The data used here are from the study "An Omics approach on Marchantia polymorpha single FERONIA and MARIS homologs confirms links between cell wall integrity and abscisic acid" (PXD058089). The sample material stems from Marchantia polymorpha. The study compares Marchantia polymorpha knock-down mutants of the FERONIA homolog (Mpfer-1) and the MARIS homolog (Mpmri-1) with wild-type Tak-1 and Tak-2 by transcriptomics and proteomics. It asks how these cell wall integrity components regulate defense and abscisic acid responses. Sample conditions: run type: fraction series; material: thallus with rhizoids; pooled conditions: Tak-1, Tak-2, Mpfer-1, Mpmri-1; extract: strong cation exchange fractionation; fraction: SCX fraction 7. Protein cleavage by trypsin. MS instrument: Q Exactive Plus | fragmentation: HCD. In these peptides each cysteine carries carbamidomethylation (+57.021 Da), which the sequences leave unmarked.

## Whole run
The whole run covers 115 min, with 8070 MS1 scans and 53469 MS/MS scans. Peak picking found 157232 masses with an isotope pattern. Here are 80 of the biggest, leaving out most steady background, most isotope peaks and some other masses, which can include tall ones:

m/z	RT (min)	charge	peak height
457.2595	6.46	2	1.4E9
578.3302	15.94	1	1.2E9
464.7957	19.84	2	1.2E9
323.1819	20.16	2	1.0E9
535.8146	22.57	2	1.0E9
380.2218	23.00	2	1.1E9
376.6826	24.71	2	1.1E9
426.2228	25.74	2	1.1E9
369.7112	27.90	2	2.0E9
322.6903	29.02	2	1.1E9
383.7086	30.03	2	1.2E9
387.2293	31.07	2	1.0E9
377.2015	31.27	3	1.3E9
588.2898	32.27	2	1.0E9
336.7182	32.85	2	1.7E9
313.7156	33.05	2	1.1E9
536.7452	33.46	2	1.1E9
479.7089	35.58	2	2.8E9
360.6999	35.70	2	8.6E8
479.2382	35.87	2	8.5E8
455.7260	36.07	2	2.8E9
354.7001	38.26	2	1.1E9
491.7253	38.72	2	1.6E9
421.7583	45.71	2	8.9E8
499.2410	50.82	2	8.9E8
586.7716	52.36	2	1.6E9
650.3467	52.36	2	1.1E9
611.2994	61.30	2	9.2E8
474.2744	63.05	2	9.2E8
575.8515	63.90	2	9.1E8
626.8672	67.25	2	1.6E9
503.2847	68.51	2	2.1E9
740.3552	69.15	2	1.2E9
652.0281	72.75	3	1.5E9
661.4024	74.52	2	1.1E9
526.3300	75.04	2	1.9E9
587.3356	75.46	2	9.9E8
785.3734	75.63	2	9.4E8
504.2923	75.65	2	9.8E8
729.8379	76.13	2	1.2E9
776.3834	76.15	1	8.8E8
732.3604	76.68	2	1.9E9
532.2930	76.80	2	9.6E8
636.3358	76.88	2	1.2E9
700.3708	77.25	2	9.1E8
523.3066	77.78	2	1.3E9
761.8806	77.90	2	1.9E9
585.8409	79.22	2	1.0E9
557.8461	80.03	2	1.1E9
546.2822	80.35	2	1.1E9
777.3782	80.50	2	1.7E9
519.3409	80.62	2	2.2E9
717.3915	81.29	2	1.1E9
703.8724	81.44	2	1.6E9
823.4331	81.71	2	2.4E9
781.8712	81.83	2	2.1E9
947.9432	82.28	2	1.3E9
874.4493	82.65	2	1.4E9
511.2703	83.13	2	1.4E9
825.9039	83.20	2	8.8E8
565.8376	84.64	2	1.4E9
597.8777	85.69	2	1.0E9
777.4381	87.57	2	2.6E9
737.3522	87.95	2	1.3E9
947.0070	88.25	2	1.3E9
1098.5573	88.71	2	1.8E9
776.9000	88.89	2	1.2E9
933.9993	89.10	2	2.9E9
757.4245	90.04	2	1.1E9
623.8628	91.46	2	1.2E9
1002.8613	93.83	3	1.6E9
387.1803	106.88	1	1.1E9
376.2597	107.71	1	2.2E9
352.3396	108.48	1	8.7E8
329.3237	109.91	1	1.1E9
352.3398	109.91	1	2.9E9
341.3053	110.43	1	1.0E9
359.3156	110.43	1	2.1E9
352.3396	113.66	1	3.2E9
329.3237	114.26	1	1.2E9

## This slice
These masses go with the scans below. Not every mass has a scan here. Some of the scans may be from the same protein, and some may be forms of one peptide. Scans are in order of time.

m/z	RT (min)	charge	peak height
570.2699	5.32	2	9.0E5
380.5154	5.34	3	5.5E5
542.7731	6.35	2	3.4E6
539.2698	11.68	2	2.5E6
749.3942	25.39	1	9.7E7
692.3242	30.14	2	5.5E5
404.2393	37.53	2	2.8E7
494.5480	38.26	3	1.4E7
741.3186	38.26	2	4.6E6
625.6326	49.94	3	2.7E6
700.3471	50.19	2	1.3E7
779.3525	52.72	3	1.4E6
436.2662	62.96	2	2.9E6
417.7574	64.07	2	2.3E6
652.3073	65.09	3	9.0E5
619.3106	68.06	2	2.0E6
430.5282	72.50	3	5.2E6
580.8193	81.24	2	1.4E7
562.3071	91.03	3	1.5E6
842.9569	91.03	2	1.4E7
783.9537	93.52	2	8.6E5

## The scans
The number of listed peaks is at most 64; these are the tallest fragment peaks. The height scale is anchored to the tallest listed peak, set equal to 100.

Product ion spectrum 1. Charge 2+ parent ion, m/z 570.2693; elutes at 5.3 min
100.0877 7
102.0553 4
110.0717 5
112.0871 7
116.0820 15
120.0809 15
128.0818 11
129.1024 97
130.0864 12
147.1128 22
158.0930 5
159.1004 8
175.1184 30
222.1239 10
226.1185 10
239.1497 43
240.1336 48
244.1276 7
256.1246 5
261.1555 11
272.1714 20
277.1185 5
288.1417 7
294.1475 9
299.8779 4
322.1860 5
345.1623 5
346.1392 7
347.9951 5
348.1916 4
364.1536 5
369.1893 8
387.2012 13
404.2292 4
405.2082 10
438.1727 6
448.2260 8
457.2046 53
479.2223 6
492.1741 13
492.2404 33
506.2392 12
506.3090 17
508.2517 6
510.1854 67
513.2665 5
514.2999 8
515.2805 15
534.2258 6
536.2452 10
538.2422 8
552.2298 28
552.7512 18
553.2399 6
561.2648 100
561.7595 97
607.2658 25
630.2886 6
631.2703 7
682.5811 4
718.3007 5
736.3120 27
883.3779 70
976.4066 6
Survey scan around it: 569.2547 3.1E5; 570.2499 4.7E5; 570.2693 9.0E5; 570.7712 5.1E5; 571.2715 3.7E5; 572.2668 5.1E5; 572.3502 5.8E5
ID: QKFEDSGSNK
Certainty: 99%
Matched peaks: imm(E) 102.0553 | imm(F) 120.0809 | y1-H2O 129.1024 | y1-NH3 130.0864 | y1 147.1128 | b2-H2O 239.1497 | b2-NH3 240.1336 | y2-NH3 244.1276 | y2 261.1555 | int. FE 277.1185 | y3 348.1916 | b3-NH3 387.2012 | b3 404.2292 | y4 405.2082 | y5 492.2404 | y9²⁺ 506.2392 | precursor-H2O²⁺ 561.2648 | precursor-NH3²⁺ 561.7595 | y6 607.2658 | b5-H2O 630.2886 | b5-NH3 631.2703 | b6-NH3 718.3007 | y7 736.3120 | y8 883.3779 | b9-NH3 976.4066

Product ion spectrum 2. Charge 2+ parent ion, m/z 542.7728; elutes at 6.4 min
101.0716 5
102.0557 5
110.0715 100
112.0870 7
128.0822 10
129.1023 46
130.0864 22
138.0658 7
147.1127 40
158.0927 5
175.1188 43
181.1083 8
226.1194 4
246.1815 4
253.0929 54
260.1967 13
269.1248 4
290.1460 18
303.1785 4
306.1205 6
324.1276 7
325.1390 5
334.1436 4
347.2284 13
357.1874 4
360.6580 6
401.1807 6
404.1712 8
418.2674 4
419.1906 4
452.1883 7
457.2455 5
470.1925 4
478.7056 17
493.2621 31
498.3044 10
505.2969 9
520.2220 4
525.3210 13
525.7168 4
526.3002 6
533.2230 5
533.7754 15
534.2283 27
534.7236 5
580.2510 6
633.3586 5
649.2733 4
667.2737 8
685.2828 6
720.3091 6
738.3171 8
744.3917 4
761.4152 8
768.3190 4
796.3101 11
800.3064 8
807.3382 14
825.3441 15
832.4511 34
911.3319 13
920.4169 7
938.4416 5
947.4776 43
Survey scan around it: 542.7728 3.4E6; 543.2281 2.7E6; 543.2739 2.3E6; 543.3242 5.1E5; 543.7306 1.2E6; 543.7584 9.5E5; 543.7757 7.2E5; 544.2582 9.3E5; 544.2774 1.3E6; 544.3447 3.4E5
ID: HDAQQSASLK
Certainty: 99%
Matched peaks: imm(Q) 101.0716 | imm(H) 110.0715 | y1-H2O 129.1023 | y1-NH3 130.0864 | y1 147.1127 | b2 253.0929 | y2 260.1967 | b3-H2O 306.1205 | b3 324.1276 | b6-H2O²⁺ 325.1390 | b6²⁺ 334.1436 | y3 347.2284 | b7-H2O²⁺ 360.6580 | b8-H2O²⁺ 404.1712 | y4 418.2674 | b4 452.1883 | y5 505.2969 | b5 580.2510 | y6 633.3586 | b6-H2O 649.2733 | b6 667.2737 | b7-H2O 720.3091 | b7 738.3171 | y7-NH3 744.3917 | y7 761.4152 | b8-H2O 807.3382 | b8 825.3441 | y8 832.4511 | b9-H2O 920.4169 | y9 947.4776

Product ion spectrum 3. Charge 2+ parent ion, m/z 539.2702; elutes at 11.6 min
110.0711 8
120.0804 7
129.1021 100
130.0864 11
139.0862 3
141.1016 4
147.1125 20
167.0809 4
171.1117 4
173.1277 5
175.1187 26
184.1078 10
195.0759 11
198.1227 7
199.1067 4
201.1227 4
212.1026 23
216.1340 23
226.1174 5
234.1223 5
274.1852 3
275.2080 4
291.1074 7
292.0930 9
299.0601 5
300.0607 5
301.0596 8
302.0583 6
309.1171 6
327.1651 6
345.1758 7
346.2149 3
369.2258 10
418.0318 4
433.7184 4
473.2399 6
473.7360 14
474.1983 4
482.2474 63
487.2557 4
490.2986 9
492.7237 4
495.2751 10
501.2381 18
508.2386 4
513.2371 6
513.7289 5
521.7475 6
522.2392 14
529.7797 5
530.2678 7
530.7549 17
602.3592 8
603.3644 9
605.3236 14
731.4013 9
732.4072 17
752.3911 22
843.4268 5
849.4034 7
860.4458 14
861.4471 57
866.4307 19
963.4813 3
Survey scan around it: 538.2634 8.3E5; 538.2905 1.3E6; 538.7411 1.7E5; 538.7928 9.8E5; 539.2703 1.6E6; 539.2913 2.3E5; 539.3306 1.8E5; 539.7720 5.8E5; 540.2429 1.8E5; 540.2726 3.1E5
ID: NPNFDTNKK
Certainty: 99%
Matched peaks: imm(F) 120.0804 | y1-H2O 129.1021 | y1-NH3 130.0864 | y1 147.1125 | a2 184.1078 | b2-NH3 195.0759 | b2 212.1026 | y2 275.2080 | b3-NH3 309.1171 | y7²⁺ 433.7184 | y8-H2O²⁺ 473.2399 | y8-NH3²⁺ 473.7360 | int. PNFD 474.1983 | y8²⁺ 482.2474 | y4 490.2986 | precursor-H2O²⁺ 530.2678 | precursor-NH3²⁺ 530.7549 | y5 605.3236 | y6 752.3911 | y7-NH3 849.4034 | y7 866.4307 | y8 963.4813
Probable second peptide in the scan: SKEESQIVR/2 at m/z 538.29, with y1 175.1187 | b2 216.1340 | y2 274.1852 | b3 345.1758 | y5 602.3592 | y6 731.4013 | y7 860.4458

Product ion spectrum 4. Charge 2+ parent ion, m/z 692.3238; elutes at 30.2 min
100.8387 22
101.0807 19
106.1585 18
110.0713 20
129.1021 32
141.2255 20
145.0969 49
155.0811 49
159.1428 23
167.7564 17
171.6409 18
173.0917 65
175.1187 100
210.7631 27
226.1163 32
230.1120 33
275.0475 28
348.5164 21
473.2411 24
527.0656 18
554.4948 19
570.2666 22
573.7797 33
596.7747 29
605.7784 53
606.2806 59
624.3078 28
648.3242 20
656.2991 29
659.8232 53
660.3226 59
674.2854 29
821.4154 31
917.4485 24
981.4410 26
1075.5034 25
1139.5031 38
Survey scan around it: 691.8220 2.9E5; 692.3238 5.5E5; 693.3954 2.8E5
ID: no peptide assigned

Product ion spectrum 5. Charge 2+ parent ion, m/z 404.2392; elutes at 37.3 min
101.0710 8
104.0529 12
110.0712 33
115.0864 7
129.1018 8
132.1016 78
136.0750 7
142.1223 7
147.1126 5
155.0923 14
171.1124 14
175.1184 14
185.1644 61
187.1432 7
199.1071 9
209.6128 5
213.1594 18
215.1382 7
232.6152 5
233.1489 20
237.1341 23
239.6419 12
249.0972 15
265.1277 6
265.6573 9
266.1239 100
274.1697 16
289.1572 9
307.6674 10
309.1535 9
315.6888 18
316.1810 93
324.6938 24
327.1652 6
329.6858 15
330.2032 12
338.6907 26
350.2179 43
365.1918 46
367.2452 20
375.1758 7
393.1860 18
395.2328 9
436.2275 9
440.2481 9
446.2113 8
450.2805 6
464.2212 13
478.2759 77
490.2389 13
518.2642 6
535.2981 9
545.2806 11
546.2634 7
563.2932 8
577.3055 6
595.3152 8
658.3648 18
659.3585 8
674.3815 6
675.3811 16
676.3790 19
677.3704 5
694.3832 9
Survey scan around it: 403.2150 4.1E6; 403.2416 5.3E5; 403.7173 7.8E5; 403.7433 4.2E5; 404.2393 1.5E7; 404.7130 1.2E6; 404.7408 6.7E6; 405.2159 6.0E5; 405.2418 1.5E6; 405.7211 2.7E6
ID: no reliable match

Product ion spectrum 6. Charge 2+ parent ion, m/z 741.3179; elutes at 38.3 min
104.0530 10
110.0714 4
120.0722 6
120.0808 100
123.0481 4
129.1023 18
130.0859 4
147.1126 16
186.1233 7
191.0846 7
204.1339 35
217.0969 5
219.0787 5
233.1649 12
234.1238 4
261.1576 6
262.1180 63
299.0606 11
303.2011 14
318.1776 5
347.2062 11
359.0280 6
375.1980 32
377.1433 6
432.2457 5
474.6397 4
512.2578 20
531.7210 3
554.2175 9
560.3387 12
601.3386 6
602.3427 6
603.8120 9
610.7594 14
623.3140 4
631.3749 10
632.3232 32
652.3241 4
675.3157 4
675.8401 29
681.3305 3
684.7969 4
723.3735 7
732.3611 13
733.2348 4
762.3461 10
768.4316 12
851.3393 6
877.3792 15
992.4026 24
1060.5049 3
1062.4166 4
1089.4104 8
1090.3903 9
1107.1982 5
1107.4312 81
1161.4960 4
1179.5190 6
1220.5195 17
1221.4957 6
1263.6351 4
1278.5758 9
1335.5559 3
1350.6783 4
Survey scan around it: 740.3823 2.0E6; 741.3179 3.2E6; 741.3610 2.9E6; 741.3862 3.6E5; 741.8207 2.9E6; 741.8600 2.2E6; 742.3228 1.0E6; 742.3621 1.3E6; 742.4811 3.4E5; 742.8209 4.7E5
ID: GGFIDDDSYHGGNK
Certainty: 99%
Matched peaks: imm(H) 110.0714 | imm(F) 120.0808 | y1-H2O 129.1023 | y1-NH3 130.0859 | y1 147.1126 | a3 234.1238 | y2 261.1576 | b3 262.1180 | y3 318.1776 | a4 347.2062 | b4 375.1980 | y5 512.2578 | b10²⁺ 554.2175 | y11²⁺ 610.7594 | y6 675.3157 | y7 762.3461 | y8 877.3792 | y9 992.4026 | b10-H2O 1089.4104 | y10-NH3 1090.3903 | b10 1107.4312 | y11 1220.5195 | b12 1221.4957
Probable second peptide in the scan: M[Oxidation]SGGDHIHAGTVVGK/2 at m/z 741.36, with y2 204.1339 | y3 303.2011 | y6 560.3387 | y7 631.3749 | y8 768.4316 | b8 851.3393 | b12 1179.5190

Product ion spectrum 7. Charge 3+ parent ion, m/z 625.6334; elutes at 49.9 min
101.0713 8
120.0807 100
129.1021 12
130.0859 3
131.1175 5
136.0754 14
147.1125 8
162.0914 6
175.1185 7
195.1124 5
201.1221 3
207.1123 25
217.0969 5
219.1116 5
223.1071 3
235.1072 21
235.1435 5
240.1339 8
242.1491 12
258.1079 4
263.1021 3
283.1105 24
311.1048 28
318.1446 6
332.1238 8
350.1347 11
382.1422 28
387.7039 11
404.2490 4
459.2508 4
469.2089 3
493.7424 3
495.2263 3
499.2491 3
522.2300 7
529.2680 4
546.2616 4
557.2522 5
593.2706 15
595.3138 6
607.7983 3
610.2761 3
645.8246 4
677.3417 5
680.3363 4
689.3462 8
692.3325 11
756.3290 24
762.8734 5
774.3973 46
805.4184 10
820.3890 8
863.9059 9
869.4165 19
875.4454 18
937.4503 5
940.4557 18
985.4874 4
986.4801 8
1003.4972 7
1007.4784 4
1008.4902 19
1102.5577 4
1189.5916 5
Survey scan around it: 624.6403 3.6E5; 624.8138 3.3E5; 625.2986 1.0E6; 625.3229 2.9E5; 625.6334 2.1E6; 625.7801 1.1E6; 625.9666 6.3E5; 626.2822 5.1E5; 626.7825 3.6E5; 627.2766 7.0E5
ID: FSDFSTSVQTPSGEKEK picked at isotope +1
Certainty: 99%
Matched peaks: imm(Q) 101.0713 | imm(F) 120.0807 | y1-H2O 129.1021 | y1-NH3 130.0859 | y1 147.1125 | a2 207.1123 | b2-H2O 217.0969 | b2 235.1072 | int. DF 263.1021 | b3-H2O 332.1238 | b3 350.1347 | y7²⁺ 387.7039 | y3 404.2490 | y9-NH3²⁺ 493.7424 | int. PSGEK 499.2491 | y11²⁺ 595.3138 | y12²⁺ 645.8246 | y6 677.3417 | y13-H2O²⁺ 680.3363 | y13²⁺ 689.3462 | y14²⁺ 762.8734 | y7 774.3973 | y15²⁺ 820.3890 | y16²⁺ 863.9059 | y8 875.4454 | y9-H2O 985.4874 | y9-NH3 986.4801 | y9 1003.4972 | y10 1102.5577 | y11 1189.5916

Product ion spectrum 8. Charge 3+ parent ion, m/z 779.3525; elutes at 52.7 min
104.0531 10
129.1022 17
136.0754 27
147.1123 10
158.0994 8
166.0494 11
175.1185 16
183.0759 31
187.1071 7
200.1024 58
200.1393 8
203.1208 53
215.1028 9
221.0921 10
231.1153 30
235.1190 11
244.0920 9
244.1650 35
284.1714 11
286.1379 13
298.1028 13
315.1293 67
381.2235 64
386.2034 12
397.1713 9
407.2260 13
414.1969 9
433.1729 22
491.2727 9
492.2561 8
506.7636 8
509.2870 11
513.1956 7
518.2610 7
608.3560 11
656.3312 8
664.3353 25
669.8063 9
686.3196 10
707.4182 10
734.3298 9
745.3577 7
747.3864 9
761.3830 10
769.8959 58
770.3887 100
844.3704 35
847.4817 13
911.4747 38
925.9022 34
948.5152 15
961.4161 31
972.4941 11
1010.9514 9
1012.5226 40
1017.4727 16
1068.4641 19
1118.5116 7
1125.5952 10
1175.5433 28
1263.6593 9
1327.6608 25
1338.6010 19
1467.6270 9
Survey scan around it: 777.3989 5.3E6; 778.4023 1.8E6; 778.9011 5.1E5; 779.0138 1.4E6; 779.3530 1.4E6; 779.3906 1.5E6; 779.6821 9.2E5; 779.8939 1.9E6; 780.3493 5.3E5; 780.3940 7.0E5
ID: AQDVAYGYEYGTGSQSNHYPK picked at isotope +1
Certainty: 90%
Matched peaks: y1-H2O 129.1022 | imm(Y) 136.0754 | y1 147.1123 | b2-NH3 183.0759 | b2 200.1024 | y2 244.1650 | int. DVA 286.1379 | b3-NH3 298.1028 | b3 315.1293 | a4 386.2034 | b4-NH3 397.1713 | y3 407.2260 | b4 414.1969 | int. YGYE 513.1956 | y12²⁺ 669.8063 | y13²⁺ 734.3298 | y6 745.3577 | y15²⁺ 844.3704 | y16²⁺ 925.9022 | y17²⁺ 961.4161 | y18²⁺ 1010.9514 | y9 1017.4727 | y19²⁺ 1068.4641 | y10 1118.5116 | y11 1175.5433 | y12 1338.6010

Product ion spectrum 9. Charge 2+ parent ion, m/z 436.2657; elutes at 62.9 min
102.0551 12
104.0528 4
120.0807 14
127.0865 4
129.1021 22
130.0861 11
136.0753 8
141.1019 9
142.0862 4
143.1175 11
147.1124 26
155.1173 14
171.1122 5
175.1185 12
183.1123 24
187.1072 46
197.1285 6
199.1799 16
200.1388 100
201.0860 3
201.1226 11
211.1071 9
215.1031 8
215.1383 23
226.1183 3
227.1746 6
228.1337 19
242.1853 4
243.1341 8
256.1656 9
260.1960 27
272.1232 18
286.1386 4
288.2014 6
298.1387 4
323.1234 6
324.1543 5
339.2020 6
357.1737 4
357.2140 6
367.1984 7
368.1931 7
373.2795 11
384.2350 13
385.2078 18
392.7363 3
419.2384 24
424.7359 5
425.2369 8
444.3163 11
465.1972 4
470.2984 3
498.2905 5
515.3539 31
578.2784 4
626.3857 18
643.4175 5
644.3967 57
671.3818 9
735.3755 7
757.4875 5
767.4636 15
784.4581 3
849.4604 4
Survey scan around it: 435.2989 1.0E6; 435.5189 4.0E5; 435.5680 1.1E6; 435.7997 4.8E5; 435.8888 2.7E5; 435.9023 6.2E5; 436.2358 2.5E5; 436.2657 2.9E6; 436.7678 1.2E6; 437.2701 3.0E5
ID: NLEAALLK
Certainty: 99%
Matched peaks: imm(E) 102.0551 | y1-H2O 129.1021 | y1-NH3 130.0861 | y1 147.1124 | int. LL-CO 199.1799 | a2 200.1388 | int. EA 201.0860 | b2-NH3 211.1071 | int. LE-CO 215.1383 | int. LL 227.1746 | b2 228.1337 | y2-H2O 242.1853 | int. LE 243.1341 | int. AAL 256.1656 | y2 260.1960 | int. EAA 272.1232 | b3 357.1737 | y3 373.2795 | int. LEAA 385.2078 | y4 444.3163 | y5 515.3539 | y6-H2O 626.3857 | y6 644.3967

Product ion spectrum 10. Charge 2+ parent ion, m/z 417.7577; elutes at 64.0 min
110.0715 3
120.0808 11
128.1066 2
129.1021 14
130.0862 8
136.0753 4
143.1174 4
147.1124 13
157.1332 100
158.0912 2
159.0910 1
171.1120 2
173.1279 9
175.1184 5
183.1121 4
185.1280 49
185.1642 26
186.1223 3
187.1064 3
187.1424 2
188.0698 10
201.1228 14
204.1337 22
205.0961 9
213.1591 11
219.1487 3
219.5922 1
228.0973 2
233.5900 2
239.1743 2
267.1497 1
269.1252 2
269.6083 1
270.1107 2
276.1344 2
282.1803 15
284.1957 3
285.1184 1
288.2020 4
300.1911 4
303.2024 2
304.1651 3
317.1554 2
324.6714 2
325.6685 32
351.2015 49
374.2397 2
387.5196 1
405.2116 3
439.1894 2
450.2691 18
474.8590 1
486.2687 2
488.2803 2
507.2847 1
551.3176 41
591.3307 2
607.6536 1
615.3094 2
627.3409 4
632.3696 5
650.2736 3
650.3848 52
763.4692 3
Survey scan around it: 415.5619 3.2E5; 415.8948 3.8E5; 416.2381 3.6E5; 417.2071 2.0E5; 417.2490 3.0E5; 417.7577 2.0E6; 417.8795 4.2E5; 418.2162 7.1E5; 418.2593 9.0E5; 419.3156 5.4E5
ID: ALVTVFGK
Certainty: 99%
Matched peaks: imm(F) 120.0808 | y1-H2O 129.1021 | y1-NH3 130.0862 | y1 147.1124 | a2 157.1332 | int. VT-CO 173.1279 | int. VT-H2O 183.1121 | b2 185.1280 | int. LV-CO 185.1642 | y2-H2O 186.1223 | y2-NH3 187.1064 | int. VT 201.1228 | y2 204.1337 | int. FG 205.0961 | int. LV 213.1591 | int. VTV-H2O 282.1803 | b3 284.1957 | int. VTV 300.1911 | int. VFG 304.1651 | y3 351.2015 | int. TVFG 405.2116 | y4 450.2691 | y5 551.3176 | y6-H2O 632.3696 | y6 650.3848 | y7 763.4692

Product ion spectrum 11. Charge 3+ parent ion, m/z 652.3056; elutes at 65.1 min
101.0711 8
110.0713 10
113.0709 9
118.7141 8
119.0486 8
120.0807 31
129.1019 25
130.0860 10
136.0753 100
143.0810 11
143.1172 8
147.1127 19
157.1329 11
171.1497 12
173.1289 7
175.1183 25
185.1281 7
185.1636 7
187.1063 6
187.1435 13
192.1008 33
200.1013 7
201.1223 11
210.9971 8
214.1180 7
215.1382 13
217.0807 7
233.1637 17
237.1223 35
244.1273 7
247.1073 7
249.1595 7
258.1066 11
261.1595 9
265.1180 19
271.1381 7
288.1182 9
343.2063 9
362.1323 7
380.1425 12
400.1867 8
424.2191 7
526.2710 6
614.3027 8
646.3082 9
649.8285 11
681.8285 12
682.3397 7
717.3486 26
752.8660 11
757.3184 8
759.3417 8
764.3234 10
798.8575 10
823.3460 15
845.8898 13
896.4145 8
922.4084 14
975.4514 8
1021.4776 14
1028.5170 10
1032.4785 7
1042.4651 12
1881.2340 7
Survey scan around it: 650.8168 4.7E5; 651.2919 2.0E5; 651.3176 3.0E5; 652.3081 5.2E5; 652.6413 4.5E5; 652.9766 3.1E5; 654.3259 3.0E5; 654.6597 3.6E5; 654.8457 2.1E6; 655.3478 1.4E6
ID: YTDAAAAAQAVVHM[Oxidation]NSYR
Certainty: 99%
Matched peaks: imm(Q) 101.0711 | imm(H) 110.0713 | imm(Y) 136.0753 | int. AA 143.0810 | y1 175.1183 | int. AQ 200.1013 | int. AAA 214.1180 | int. TD 217.0807 | a2 237.1223 | b2-H2O 247.1073 | int. DAA 258.1066 | b2 265.1180 | int. AAQ 271.1381 | int. TDA 288.1182 | b3-H2O 362.1323 | b3 380.1425 | y11²⁺ 646.3082 | y12-CH4SO²⁺ 649.8285 | y12²⁺ 681.8285 | y13²⁺ 717.3486 | y14²⁺ 752.8660 | y6 823.3460 | y16²⁺ 845.8898 | y17²⁺ 896.4145 | y7 922.4084 | y8 1021.4776 | y9-CH4SO 1028.5170

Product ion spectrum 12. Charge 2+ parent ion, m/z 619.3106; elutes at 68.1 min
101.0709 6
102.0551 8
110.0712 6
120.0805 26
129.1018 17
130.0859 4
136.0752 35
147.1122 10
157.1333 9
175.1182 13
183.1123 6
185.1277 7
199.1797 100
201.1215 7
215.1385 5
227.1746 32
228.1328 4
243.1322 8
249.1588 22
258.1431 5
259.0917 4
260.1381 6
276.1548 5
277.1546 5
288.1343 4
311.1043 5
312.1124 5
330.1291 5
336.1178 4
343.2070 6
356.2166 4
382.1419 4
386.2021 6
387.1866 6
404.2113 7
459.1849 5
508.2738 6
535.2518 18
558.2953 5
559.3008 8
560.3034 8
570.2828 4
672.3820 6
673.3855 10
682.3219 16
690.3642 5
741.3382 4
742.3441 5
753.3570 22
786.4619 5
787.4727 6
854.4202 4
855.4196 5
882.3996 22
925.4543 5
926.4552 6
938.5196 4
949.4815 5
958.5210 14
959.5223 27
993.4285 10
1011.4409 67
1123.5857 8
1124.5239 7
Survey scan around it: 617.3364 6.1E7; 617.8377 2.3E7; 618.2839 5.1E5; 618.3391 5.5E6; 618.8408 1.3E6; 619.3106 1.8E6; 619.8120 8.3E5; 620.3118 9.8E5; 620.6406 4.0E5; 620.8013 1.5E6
ID: LIEEAFMQEK
Certainty: 99%
Matched peaks: imm(Q) 101.0709 | imm(E) 102.0551 | imm(F) 120.0805 | y1-H2O 129.1018 | y1-NH3 130.0859 | y1 147.1122 | a2 199.1797 | int. IE-CO 215.1385 | b2 227.1746 | int. IE 243.1322 | y2-H2O 258.1431 | int. EE 259.0917 | y2 276.1548 | int. EEA 330.1291 | b3 356.2166 | y3-H2O 386.2021 | y3-NH3 387.1866 | y3 404.2113 | y4 535.2518 | y5 682.3219 | y6 753.3570 | y7 882.3996 | y8-H2O 993.4285 | y8 1011.4409 | y9 1124.5239

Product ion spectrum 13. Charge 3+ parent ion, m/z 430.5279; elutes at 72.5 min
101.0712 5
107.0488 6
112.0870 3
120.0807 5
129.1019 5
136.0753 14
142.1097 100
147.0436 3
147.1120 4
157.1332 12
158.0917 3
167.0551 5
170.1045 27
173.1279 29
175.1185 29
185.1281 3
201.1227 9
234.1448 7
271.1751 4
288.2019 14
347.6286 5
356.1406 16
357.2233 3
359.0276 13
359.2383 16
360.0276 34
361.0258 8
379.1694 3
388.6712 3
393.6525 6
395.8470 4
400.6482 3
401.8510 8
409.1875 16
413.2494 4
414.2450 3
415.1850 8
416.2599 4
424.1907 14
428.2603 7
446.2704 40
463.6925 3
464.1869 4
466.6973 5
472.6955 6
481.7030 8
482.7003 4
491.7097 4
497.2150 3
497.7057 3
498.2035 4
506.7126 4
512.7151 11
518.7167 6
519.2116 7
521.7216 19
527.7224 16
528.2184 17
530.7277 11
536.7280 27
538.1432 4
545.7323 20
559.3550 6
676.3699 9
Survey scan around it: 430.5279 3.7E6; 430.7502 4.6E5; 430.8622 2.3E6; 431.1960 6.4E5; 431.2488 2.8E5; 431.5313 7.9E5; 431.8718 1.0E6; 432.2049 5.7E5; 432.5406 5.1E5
ID: unknown

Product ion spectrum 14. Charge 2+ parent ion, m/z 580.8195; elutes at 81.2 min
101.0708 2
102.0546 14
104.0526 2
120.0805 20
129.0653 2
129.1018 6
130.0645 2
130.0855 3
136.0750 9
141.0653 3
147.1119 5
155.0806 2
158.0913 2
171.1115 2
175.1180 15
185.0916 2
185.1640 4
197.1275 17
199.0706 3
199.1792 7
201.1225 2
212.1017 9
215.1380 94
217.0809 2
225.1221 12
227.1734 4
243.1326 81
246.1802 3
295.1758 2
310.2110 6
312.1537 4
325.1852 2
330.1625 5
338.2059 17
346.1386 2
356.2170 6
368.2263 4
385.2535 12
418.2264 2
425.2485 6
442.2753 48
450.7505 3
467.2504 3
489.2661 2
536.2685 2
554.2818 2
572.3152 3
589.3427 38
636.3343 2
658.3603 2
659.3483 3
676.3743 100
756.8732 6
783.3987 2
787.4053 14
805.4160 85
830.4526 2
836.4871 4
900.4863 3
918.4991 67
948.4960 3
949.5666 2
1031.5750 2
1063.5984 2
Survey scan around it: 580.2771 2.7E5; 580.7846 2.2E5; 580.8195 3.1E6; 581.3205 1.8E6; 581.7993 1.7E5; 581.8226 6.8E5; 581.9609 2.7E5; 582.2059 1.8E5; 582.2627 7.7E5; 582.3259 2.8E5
ID: ELLESFGPLR
Certainty: 99%
Matched peaks: a1 102.0546 | imm(F) 120.0805 | int. GP 155.0806 | y1-NH3 158.0913 | y1 175.1180 | int. ES-H2O 199.0706 | int. LL-CO 199.1792 | a2 215.1380 | int. ES 217.0809 | b2-H2O 225.1221 | int. LL 227.1734 | b2 243.1326 | y5²⁺ 295.1758 | int. LES-H2O 312.1537 | int. LES 330.1625 | b3-H2O 338.2059 | b3 356.2170 | y3-NH3 368.2263 | y3 385.2535 | y4-NH3 425.2485 | y4 442.2753 | y8-H2O²⁺ 450.7505 | b4-H2O 467.2504 | b5-H2O 554.2818 | y5-NH3 572.3152 | y5 589.3427 | y6-H2O 658.3603 | y6-NH3 659.3483 | y6 676.3743 | y7-H2O 787.4053 | y7 805.4160 | y8-H2O 900.4863 | y8 918.4991 | y9 1031.5750

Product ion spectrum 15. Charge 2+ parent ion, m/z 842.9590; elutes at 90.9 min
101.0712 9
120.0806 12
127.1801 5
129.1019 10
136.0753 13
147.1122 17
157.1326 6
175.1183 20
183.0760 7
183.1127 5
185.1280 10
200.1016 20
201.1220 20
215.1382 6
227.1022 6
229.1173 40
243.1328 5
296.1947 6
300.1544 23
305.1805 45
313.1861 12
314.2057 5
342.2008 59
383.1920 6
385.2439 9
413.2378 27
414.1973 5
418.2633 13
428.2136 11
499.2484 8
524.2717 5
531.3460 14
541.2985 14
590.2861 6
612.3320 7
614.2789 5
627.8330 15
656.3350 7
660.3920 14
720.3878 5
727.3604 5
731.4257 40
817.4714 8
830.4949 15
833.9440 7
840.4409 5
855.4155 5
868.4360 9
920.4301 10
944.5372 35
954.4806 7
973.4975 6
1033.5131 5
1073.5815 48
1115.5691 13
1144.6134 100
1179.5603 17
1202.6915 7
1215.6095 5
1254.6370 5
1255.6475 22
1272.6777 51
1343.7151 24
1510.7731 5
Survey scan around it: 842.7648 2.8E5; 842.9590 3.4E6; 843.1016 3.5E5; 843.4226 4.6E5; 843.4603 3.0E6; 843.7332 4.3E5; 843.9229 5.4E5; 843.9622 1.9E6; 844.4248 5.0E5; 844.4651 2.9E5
ID: LDLAQAENVAELISAK
Certainty: 99%
Matched peaks: imm(Q) 101.0712 | y1-H2O 129.1019 | y1 147.1122 | int. LA-CO 157.1326 | int. LA 185.1280 | int. AQ 200.1016 | a2 201.1220 | int. EL-CO 215.1382 | b2 229.1173 | int. EL 243.1328 | int. DLA 300.1544 | y3 305.1805 | int. LAQ 313.1861 | a3 314.2057 | b3 342.2008 | a4 385.2439 | b4 413.2378 | int. AENV 414.1973 | y4 418.2633 | int. DLAQ 428.2136 | b5-NH3 524.2717 | y5 531.3460 | b5 541.2985 | b6 612.3320 | y12-H2O²⁺ 627.8330 | y6 660.3920 | y14-NH3²⁺ 720.3878 | y7 731.4257 | y8 830.4949 | precursor-H2O²⁺ 833.9440 | b8 855.4155 | y9 944.5372 | b9 954.4806 | y10 1073.5815 | y11 1144.6134 | y12-NH3 1255.6475 | y12 1272.6777 | y13 1343.7151

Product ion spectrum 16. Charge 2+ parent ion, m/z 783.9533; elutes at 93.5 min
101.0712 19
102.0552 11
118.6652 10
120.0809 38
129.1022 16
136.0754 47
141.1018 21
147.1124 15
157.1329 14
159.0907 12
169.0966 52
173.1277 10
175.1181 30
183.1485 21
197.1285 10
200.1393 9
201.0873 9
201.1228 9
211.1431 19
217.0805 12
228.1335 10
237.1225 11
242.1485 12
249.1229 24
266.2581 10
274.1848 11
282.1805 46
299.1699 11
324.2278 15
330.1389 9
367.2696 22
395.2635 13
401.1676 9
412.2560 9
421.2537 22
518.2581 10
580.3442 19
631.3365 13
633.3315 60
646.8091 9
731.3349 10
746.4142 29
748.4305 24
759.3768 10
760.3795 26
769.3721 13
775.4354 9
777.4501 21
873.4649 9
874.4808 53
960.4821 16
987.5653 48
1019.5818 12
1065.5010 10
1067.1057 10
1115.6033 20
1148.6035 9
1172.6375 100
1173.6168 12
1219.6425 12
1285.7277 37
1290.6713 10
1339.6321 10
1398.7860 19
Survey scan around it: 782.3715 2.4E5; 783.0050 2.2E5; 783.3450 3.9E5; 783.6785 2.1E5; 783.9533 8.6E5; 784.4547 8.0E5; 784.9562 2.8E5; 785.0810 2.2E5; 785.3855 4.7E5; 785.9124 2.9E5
ID: APLLGQIQLPDFVR
Certainty: 99%
Matched peaks: imm(Q) 101.0712 | imm(F) 120.0809 | a2 141.1018 | b2 169.0966 | y1 175.1181 | int. PL-CO 183.1485 | int. PL 211.1431 | int. QI 242.1485 | y2 274.1848 | b3 282.1805 | int. LGQ 299.1699 | int. PLL 324.2278 | a4 367.2696 | b4 395.2635 | int. LLGQ 412.2560 | y3 421.2537 | b6 580.3442 | y5 633.3315 | y6 746.4142 | y13²⁺ 748.4305 | precursor-NH3²⁺ 775.4354 | y7 874.4808 | y8 987.5653 | y9 1115.6033 | y10 1172.6375 | y11 1285.7277 | y12 1398.7860

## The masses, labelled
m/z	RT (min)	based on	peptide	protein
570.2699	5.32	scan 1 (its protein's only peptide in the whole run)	QKFEDSGSNK	Uncharacterized protein (A0A176WH35) (rests on one peptide)
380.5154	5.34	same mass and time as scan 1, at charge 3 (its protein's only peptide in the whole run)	QKFEDSGSNK	Uncharacterized protein (A0A176WH35) (rests on one peptide)
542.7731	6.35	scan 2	HDAQQSASLK	Small RNA 2'-O-methyltransferase (A0A176VDP7)
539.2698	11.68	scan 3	NPNFDTNKK	DUF7906 domain-containing protein (A0A176WPR9)
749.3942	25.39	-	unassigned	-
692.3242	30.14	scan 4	unassigned	-
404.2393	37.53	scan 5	unassigned	-
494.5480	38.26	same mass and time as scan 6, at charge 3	GGFIDDDSYHGGNK	Branchpoint-bridging protein (A0A176VJT5)
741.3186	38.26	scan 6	GGFIDDDSYHGGNK	Branchpoint-bridging protein (A0A176VJT5)
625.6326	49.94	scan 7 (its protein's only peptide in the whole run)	FSDFSTSVQTPSGEKEK picked at isotope +1	KOW domain-containing protein (A0AAF6BYD2) (rests on one peptide)
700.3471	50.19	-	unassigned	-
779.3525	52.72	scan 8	AQDVAYGYEYGTGSQSNHYPK picked at isotope +1	DUF7906 domain-containing protein (A0A176WPR9)
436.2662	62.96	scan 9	NLEAALLK	TrmE-type G domain-containing protein (A0A176VX28)
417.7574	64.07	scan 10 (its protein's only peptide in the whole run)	ALVTVFGK	KOW domain-containing protein (A0AAF6BYD2) (rests on one peptide)
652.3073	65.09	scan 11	YTDAAAAAQAVVHM[Oxidation]NSYR	Branchpoint-bridging protein (A0A176VJT5)
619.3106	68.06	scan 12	LIEEAFMQEK	DUF7906 domain-containing protein (A0A176WPR9)
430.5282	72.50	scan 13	unassigned	-
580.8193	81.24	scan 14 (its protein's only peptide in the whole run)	ELLESFGPLR	Splicing factor U2af large subunit (A0A176VES7) (rests on one peptide)
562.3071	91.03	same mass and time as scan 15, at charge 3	LDLAQAENVAELISAK	TrmE-type G domain-containing protein (A0A176VX28)
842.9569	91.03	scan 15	LDLAQAENVAELISAK	TrmE-type G domain-containing protein (A0A176VX28)
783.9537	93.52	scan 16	APLLGQIQLPDFVR	Branchpoint-bridging protein (A0A176VJT5)

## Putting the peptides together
- Scans 3, 8 and 12: 3 peptides of DUF7906 domain-containing protein (AXG93_167s1320, A0A176WPR9). These scans cover residues 87-95, 231-251 and 358-367 of its 703 residues.
- Scans 6, 11 and 16: 3 peptides of Branchpoint-bridging protein (AXG93_3873s1390, A0A176VJT5). These scans cover residues 151-164, 240-253 and 747-764 of its 1041 residues.
- Scans 7 and 10: 2 peptides of KOW domain-containing protein (Mp_7g11280, A0AAF6BYD2). These scans cover residues 83-99 and 352-359 of its 378 residues.
- Scans 9 and 15: 2 peptides of TrmE-type G domain-containing protein (AXG93_4620s1750, A0A176VX28). These scans cover residues 213-228 and 481-488 of its 570 residues.